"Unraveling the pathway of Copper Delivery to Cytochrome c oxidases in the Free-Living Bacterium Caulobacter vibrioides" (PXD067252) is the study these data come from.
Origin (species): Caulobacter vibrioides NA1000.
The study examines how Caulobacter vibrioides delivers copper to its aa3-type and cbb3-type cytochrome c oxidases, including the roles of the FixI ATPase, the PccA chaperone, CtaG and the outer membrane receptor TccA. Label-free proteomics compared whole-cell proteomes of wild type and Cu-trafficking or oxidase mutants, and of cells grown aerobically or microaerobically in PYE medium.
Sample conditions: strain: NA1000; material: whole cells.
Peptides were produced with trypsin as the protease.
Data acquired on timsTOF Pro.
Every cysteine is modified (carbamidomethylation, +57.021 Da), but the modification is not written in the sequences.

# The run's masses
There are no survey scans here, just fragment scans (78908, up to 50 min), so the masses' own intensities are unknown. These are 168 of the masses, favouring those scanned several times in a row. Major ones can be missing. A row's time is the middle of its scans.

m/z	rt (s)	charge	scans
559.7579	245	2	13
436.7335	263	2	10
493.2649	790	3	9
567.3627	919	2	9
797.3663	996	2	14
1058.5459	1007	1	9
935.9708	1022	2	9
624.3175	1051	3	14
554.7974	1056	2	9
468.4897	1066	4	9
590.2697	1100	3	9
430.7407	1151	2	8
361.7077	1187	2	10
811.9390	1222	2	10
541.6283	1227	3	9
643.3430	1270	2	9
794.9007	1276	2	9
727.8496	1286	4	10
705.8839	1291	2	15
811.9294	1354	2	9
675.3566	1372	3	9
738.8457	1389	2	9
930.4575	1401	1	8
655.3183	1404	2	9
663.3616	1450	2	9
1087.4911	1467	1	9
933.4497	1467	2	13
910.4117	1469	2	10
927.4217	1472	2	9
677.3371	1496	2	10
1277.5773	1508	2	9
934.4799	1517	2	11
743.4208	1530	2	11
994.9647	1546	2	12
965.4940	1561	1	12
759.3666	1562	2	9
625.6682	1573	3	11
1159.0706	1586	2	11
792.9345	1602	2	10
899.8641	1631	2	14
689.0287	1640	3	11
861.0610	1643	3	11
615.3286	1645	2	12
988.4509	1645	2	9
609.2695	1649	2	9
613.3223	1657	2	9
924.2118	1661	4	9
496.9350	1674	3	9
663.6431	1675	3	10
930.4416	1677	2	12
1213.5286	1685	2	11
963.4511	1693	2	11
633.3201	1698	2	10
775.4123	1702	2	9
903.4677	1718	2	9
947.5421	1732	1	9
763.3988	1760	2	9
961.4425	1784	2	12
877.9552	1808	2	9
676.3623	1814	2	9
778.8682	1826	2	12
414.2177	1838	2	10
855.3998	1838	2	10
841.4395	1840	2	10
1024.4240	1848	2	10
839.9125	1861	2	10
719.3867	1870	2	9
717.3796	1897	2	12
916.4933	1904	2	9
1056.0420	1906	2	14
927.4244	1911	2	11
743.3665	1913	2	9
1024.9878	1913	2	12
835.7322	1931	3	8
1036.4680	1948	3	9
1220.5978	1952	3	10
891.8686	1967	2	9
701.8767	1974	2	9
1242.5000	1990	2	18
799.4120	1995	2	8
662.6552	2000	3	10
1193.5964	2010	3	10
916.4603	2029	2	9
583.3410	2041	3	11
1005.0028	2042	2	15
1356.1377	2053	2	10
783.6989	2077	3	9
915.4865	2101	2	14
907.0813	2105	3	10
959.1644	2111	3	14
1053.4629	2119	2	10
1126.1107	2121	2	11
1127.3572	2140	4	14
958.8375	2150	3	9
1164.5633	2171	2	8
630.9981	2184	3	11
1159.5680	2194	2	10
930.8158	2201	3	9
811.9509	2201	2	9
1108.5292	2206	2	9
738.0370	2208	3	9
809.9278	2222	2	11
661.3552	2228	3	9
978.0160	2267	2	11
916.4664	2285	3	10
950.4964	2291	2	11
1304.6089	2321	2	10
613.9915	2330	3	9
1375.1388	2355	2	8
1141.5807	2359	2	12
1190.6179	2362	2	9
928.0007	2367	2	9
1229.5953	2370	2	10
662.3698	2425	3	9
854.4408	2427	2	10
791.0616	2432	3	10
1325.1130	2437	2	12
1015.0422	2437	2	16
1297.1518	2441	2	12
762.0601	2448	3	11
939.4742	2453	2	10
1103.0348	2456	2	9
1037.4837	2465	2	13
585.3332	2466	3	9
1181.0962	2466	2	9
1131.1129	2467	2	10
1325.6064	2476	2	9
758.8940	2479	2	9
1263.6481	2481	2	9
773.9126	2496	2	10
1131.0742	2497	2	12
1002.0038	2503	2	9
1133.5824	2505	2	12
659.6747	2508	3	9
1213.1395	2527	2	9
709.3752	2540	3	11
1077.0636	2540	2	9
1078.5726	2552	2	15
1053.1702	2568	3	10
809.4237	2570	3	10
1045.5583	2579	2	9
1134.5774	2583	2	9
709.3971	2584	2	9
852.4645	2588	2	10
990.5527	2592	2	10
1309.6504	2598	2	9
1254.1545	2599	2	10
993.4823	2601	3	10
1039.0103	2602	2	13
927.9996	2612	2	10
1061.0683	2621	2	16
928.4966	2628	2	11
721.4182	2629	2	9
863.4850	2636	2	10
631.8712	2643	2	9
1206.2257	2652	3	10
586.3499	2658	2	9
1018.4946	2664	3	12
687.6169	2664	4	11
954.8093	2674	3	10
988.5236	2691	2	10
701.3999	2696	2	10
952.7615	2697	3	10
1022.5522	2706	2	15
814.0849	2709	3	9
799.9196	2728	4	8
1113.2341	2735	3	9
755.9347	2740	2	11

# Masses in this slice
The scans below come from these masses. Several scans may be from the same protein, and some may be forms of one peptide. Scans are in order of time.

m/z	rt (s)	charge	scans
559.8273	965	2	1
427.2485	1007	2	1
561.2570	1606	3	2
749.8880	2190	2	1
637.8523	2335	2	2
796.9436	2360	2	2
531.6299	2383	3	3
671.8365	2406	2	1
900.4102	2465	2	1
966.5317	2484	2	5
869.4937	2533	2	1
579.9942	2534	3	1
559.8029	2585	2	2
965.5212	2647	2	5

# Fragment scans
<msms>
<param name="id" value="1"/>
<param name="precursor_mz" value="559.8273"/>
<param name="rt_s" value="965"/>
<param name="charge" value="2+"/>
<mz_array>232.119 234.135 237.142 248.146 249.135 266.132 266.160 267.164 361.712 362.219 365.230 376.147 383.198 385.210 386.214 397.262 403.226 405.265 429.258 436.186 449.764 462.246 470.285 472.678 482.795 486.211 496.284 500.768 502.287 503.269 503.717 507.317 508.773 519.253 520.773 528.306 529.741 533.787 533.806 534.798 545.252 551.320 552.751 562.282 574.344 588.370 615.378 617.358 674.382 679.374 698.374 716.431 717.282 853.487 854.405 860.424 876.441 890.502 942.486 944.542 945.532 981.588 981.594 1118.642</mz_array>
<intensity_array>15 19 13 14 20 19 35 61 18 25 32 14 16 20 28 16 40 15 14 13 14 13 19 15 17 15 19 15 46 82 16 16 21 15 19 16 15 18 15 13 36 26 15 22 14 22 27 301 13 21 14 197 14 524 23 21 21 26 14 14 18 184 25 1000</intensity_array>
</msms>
Best candidate: HKHVLTVER (99%)
Explained peaks: 248.146: b2-H2O | 249.135: b2-NH3 | 266.160: b2 | 365.230: int KHV | 385.210: b3-H2O | 403.226: b3 | 502.287: b4 | 551.320: parent-NH3++ | 615.378: b5 | 617.358: y5 | 716.431: b6 | 853.487: y7 | 944.542: b8 | 981.588: y8 | 1118.642: parent

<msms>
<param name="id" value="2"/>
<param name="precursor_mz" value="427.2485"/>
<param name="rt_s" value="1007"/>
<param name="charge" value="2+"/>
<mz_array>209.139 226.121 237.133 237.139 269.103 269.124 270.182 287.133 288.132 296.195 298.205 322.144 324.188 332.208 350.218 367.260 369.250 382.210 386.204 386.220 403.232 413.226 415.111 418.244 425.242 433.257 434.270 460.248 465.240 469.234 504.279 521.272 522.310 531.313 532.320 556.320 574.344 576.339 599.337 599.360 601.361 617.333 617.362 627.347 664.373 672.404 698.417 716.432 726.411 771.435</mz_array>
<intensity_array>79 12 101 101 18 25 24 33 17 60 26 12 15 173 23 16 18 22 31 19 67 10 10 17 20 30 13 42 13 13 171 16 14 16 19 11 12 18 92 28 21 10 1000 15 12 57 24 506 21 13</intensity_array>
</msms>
Against scan 1, this peptide measures about 265.16 Da lighter. The peaks in common include that scan's y5. Shifted by that mass: scan 1's b4 to 237.133 (b2 here), b5 to 350.218 (b3 here), y8 to 716.432 (y6 here).
Best candidate: HVLTVER (99%)
Explained peaks: 209.139: a2 | 237.133: b2 | 287.133: y2-NH3 | 332.208: b3-H2O | 350.218: b3 | 386.204: y3-NH3 | 403.232: y3 | 418.244: parent-H2O++ | 433.257: b4-H2O | 504.279: y4 | 532.320: b5-H2O | 599.360: y5-H2O | 617.362: y5 | 698.417: y6-H2O | 716.432: y6

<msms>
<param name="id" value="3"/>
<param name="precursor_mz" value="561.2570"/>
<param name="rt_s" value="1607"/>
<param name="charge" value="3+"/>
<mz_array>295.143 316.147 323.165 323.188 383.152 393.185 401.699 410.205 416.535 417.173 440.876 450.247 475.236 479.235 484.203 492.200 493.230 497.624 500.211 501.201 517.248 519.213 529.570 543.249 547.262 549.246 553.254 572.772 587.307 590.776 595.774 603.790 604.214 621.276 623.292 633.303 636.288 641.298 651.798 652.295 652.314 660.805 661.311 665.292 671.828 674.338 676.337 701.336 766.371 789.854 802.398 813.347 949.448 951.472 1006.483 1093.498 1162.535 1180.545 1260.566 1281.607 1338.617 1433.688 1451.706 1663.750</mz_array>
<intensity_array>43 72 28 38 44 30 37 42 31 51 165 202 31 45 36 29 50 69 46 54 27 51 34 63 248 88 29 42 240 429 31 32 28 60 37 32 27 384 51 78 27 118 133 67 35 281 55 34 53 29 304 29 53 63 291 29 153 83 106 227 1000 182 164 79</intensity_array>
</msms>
Best candidate: DDLGTSSGFQSHQFR (99%)
Explained peaks: 316.147: a3 | 383.152: b4-H2O | 393.185: y6-NH3++ | 401.699: y6++ | 450.247: y3 | 475.236: y7++ | 484.203: b5-H2O | 547.262: y9++ | 587.307: y4 | 590.776: y10++ | 641.298: y11++ | 660.805: y12-H2O++ | 661.311: y12-NH3++ | 674.338: y5 | 802.398: y6 | 949.448: y7 | 1006.483: y8 | 1093.498: y9 | 1162.535: y10-H2O | 1180.545: y10 | 1281.607: y11 | 1338.617: y12 | 1433.688: y13-H2O | 1451.706: y13

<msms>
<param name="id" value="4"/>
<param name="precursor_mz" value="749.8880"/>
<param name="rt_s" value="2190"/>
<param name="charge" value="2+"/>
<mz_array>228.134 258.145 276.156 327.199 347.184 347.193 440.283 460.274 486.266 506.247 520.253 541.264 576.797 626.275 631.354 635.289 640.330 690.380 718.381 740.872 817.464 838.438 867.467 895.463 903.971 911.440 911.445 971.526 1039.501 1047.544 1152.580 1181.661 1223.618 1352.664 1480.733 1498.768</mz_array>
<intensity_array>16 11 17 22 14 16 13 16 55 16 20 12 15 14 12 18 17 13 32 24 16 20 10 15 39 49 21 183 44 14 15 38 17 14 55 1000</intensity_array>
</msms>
Best candidate: RYWELYQLAEK (99%)
Explained peaks: 258.145: y2-H2O | 276.156: y2 | 347.193: y3 | 460.274: y4 | 506.247: b3 | 520.253: b7++ | 576.797: b8++ | 635.289: b4 | 740.872: parent-H2O++ | 911.440: b6 | 1039.501: b7 | 1152.580: b8 | 1223.618: b9 | 1352.664: b10 | 1498.768: parent

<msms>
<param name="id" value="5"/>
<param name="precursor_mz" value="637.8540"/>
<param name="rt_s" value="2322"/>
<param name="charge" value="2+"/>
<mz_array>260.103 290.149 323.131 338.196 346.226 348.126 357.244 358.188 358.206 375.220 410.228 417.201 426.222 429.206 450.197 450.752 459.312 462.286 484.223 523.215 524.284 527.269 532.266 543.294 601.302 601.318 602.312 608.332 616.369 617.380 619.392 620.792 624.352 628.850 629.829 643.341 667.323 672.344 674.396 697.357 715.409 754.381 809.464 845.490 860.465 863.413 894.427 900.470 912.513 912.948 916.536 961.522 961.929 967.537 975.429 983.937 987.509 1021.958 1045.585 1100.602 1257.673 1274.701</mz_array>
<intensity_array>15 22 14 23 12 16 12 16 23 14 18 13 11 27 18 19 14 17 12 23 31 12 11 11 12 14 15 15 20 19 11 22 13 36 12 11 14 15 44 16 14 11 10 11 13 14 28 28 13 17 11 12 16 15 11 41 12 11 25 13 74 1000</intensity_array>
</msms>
Best candidate: RAFPELWSLR (90%)
Explained peaks: 358.188: b3-NH3 | 358.206: y3-NH3 | 375.220: b3 | 450.752: y7++ | 524.284: y8++ | 543.294: y4-H2O | 601.302: b5 | 628.850: parent-H2O++ | 674.396: y5 | 697.357: b6-NH3 | 900.470: b7 | 987.509: b8 | 1100.602: b9 | 1274.701: parent

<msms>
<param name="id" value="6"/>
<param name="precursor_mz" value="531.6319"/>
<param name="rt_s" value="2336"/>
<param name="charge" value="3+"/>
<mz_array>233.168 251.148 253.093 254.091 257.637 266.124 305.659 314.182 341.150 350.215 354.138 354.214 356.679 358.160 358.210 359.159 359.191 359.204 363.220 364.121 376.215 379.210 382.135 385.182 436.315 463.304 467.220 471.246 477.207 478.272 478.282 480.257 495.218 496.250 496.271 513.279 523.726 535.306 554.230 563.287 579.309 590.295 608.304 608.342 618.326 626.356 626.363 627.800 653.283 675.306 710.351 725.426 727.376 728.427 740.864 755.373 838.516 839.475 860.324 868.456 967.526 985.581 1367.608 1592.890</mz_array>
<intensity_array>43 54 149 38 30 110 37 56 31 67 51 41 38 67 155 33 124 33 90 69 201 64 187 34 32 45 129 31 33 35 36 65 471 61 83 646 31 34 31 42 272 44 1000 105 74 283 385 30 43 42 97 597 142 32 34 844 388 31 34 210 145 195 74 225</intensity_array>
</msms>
Best candidate: HDELLFIVIHQTK (99%)
Explained peaks: 251.148: int IH | 253.093: b2 | 266.124: int HQ | 354.138: a3 | 354.214: y6-H2O++ | 358.160: int DEL | 358.210: y3-H2O | 359.191: y3-NH3 | 363.220: y6++ | 364.121: b3-H2O | 376.215: y3 | 379.210: int IHQ | 382.135: b3 | 463.304: int IVIH | 471.246: int DELL | 477.207: b4-H2O | 480.257: int IHQT | 495.218: b4 | 496.250: y4-NH3 | 513.279: y4 | 590.295: b5-H2O | 608.304: b5 | 626.363: y5 | 725.426: y6 | 727.376: a6 | 755.373: b6 | 838.516: y7 | 868.456: b7 | 967.526: b8 | 985.581: y8 | 1592.890: parent

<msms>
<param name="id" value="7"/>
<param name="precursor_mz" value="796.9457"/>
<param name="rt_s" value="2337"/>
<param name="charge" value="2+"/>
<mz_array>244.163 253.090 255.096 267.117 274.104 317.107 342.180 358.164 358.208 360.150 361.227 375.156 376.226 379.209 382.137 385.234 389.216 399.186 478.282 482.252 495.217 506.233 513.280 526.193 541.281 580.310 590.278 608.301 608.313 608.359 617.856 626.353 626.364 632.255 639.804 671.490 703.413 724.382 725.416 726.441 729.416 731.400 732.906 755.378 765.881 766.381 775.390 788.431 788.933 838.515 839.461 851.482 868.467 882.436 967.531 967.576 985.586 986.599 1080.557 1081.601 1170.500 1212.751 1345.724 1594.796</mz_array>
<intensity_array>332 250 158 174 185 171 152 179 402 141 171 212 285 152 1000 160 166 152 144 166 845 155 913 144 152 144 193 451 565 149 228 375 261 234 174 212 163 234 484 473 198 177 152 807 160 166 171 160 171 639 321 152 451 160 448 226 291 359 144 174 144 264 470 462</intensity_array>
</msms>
Same neutral mass as scan 6, in a different charge state and at about the same time. Shared peaks include scan 6's b5, b6, b7, b8, y4, y5, y7 and y8.
Best candidate: HDELLFIVIHQTK (99%)
Explained peaks: 253.090: b2 | 358.164: int DEL | 358.208: y3-H2O | 376.226: y3 | 379.209: int IHQ | 382.137: b3 | 478.282: int VIHQ | 495.217: b4 | 513.280: y4 | 580.310: a5 | 608.301: b5 | 608.359: y5-H2O | 626.364: y5 | 755.378: b6 | 788.431: parent-NH3++ | 788.933: parent-NH3++ iso1 | 838.515: y7 | 868.467: b7 | 967.531: b8 | 967.576: y8-H2O | 985.586: y8 | 1345.724: b11

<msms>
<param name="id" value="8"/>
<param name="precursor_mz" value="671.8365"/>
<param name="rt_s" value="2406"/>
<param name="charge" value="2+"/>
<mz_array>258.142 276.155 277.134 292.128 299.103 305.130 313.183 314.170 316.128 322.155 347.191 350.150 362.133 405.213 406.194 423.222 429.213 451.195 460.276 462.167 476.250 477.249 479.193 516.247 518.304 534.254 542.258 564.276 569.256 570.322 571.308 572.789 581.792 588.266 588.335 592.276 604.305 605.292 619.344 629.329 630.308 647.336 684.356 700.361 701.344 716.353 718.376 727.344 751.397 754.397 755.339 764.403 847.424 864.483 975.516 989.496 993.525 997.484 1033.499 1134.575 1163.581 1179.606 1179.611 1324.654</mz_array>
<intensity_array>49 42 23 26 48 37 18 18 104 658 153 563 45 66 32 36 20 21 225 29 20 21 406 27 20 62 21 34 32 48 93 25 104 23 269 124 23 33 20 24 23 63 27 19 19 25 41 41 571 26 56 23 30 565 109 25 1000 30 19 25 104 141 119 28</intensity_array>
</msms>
Against scan 4, this peptide measures about 156.10 Da lighter. Shared peaks include scan 4's y2, y3 and y4. Shifted by that mass: scan 4's b3 to 350.150 (b2 here), b4 to 479.193 (b3 here), b6 to 755.339 (b5 here).
Best candidate: YWELYQLAEK (99%)
Explained peaks: 258.142: y2-H2O | 276.155: y2 | 292.128: int YQ | 314.170: int LAE | 316.128: int WE | 322.155: a2 | 347.191: y3 | 350.150: b2 | 405.213: int LYQ | 406.194: int ELY | 429.213: int WEL | 451.195: a3 | 460.276: y4 | 476.250: int YQLA | 479.193: b3 | 534.254: int ELYQ | 570.322: y5-H2O | 571.308: y5-NH3 | 581.792: y9-NH3++ | 588.335: y5 | 592.276: b4 | 727.344: a5 | 751.397: y6 | 755.339: b5 | 864.483: y7 | 975.516: y8-H2O | 993.525: y8 | 1179.606: y9

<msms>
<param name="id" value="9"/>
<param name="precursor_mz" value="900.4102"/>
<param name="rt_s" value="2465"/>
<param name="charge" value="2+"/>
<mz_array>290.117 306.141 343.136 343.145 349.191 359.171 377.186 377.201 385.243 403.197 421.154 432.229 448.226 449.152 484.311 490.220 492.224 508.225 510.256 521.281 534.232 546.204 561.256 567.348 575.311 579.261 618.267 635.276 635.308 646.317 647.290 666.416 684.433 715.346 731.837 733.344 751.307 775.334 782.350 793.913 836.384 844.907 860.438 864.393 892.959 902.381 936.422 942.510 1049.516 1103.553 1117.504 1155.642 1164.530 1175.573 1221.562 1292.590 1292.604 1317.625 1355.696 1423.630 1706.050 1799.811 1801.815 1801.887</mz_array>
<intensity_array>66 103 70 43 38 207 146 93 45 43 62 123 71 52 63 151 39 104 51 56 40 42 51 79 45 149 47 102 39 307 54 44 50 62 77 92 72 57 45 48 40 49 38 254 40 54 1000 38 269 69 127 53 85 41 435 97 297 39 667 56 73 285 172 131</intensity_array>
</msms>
Best candidate: FASAMAGDLPGFEEAMR (99%)
Explained peaks: 290.117: int SAM | 306.141: b3 | 349.191: a4 | 359.171: b4-H2O | 377.186: b4 | 377.201: y3 | 490.220: b5-H2O | 508.225: b5 | 561.256: b6-H2O | 579.261: b6 | 618.267: b7-H2O | 635.276: y5 | 751.307: b8 | 782.350: y6 | 864.393: b9 | 936.422: y8 | 1049.516: y9 | 1164.530: y10 | 1221.562: y11 | 1292.590: y12 | 1423.630: b14 | 1799.811: parent
Probably mixed in: VLVTATVEENVPGWMR, charge 2, m/z 900.97; its peaks: 484.311: b5 | 646.317: y5 | 684.433: b7 | 942.510: b9 | 1117.504: y9 | 1317.625: y11

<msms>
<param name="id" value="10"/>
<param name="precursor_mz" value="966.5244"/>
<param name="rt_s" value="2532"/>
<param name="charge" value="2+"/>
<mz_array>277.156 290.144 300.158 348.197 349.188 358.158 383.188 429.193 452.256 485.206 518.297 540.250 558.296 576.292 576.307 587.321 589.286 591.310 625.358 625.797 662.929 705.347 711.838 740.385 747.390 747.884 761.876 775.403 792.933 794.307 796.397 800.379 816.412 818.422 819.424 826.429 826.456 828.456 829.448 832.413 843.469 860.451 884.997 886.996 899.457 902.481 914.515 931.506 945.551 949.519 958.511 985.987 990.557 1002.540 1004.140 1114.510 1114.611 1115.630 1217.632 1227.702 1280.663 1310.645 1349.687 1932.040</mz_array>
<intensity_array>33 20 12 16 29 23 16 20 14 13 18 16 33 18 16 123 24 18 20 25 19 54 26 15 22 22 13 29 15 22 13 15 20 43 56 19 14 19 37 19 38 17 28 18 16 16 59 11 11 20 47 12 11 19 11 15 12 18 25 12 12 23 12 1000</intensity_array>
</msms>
Best candidate: YLALDELLSAQKPLSDR (99%)
Explained peaks: 277.156: b2 | 290.144: y2 | 300.158: int ALD | 348.197: b3 | 558.296: b5-H2O | 576.307: b5 | 587.321: y5 | 705.347: b6 | 792.933: y14++ | 818.422: b7 | 826.429: y7-NH3 | 828.456: y15++ | 843.469: y7 | 884.997: y16++ | 914.515: y8 | 931.506: b8 | 1114.611: y10 | 1217.632: b11 | 1227.702: y11 | 1932.040: parent

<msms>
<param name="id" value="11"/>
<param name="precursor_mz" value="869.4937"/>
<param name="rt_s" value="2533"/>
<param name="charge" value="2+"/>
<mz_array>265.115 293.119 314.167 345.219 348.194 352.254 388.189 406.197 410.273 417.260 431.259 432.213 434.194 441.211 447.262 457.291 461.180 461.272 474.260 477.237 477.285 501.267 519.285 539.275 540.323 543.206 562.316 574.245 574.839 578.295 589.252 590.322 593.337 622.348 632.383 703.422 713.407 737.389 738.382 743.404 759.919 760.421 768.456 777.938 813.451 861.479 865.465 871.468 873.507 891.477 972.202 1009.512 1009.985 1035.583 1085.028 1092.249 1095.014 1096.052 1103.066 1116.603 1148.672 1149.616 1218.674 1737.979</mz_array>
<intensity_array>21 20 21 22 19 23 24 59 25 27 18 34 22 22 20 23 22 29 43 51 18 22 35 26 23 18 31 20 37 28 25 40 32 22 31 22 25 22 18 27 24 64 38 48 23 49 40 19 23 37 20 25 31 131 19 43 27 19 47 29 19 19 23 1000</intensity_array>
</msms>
Best candidate: ALEYLLGLKDQSFLK (99%)
Explained peaks: 314.167: b3 | 477.237: b4 | 574.839: y10++ | 590.322: b5 | 622.348: y5 | 737.389: y6 | 760.421: b7 | 865.465: y7 | 873.507: b8 | 1035.583: y9 | 1148.672: y10 | 1737.979: parent

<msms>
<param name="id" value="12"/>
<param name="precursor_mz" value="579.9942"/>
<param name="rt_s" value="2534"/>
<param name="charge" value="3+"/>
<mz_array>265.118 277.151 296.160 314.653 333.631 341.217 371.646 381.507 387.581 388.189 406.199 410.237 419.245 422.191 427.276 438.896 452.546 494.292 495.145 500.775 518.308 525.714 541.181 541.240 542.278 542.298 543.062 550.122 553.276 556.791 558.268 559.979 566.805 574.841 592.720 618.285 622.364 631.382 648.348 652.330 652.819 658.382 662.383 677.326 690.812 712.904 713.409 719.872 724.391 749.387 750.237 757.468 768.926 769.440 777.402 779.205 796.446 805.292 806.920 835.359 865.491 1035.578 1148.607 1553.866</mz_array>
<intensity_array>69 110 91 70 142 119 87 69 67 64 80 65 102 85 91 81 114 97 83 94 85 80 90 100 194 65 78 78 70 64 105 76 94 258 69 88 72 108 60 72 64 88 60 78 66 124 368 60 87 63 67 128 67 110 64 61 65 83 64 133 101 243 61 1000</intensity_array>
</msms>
Best candidate: ALEYLLGLKDQSFLK (90%)
Explained peaks: 296.160: b3-H2O | 388.189: int LEY-H2O | 406.199: int LEY | 494.292: y4 | 518.308: y9++ | 574.841: y10++ | 622.364: y5 | 631.382: y11++ | 712.904: y12++ | 768.926: y13-NH3++ | 796.446: b14++ | 865.491: y7 | 1035.578: y9 | 1553.866: y13

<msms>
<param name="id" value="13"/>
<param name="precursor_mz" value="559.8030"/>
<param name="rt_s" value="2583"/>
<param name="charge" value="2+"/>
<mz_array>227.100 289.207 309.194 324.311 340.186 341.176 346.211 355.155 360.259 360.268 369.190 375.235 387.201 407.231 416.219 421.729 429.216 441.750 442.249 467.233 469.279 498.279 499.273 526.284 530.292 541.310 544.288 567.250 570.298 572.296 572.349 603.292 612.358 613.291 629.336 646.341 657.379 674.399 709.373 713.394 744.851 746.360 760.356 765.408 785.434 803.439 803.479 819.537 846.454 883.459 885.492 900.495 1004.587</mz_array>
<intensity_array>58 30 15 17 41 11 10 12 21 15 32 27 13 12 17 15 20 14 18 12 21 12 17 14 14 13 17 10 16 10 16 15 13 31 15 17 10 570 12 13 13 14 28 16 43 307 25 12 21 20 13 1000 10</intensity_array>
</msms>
Best candidate: AFPELWSLR (99%)
Explained peaks: 340.186: int PEL | 369.190: int LWS-H2O | 375.235: y3 | 387.201: int LWS | 429.216: int ELW | 441.750: y7-H2O++ | 544.288: y4-NH3 | 657.379: y5-NH3 | 674.399: y5 | 785.434: y6-H2O | 803.439: y6 | 883.459: y7-NH3 | 900.495: y7

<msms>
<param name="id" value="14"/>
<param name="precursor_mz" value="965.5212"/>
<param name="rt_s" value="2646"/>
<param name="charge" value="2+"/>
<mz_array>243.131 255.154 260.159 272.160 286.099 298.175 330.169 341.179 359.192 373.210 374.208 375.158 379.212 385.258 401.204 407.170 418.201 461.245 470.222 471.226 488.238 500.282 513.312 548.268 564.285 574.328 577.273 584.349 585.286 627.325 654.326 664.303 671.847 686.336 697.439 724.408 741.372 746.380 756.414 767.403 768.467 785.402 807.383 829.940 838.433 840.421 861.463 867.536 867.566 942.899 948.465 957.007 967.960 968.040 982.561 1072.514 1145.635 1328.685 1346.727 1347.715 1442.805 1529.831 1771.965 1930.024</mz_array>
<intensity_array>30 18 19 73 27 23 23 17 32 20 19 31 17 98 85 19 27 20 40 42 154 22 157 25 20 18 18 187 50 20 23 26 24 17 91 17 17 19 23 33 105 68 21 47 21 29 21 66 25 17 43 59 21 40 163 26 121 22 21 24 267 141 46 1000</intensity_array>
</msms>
Best candidate: SALESPSLYDVAIAQLPR (99%)
Explained peaks: 243.131: int LE | 272.160: b3 | 298.175: int PSL | 373.210: a4 | 385.258: y3 | 401.204: b4 | 470.222: b5-H2O | 488.238: b5 | 513.312: y4 | 584.349: y5 | 585.286: b6 | 697.439: y6 | 756.414: y14-H2O++ | 767.403: b8-H2O | 768.467: y7 | 785.402: b8 | 829.940: y15++ | 867.536: y8 | 948.465: b9 | 957.007: parent-NH3++ | 982.561: y9 | 1145.635: y10 | 1328.685: b13-H2O | 1442.805: y13 | 1529.831: y14 | 1771.965: y16 | 1930.024: parent

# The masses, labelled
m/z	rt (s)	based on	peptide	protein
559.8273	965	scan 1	HKHVLTVER	kynA
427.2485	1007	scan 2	HVLTVER	kynA
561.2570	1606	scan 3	DDLGTSSGFQSHQFR	kynA
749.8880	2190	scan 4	RYWELYQLAEK	kynA
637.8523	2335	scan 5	RAFPELWSLR	kynA
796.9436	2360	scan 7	HDELLFIVIHQTK	kynA
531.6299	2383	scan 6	HDELLFIVIHQTK	kynA
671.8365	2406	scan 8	YWELYQLAEK	kynA
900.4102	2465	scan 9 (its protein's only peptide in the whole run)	FASAMAGDLPGFEEAMR	DUF2239 domain-containing protein (A0A0H3C9I6) (rests on one peptide)
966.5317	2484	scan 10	YLALDELLSAQKPLSDR	kynA
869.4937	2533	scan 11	ALEYLLGLKDQSFLK	kynA
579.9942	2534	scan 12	ALEYLLGLKDQSFLK	kynA
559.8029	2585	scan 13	AFPELWSLR	kynA
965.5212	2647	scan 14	SALESPSLYDVAIAQLPR	kynA

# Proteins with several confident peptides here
- Scans 1, 2, 3, 4, 5, 6, 7, 8, 10, 11, 12, 13 and 14: 11 peptides of Tryptophan 2,3-dioxygenase (kynA, Q9A4E8). These scans cover residues 10-39, 99-128, 142-159, 196-206, 219-227 and 251-260 of its 263 residues.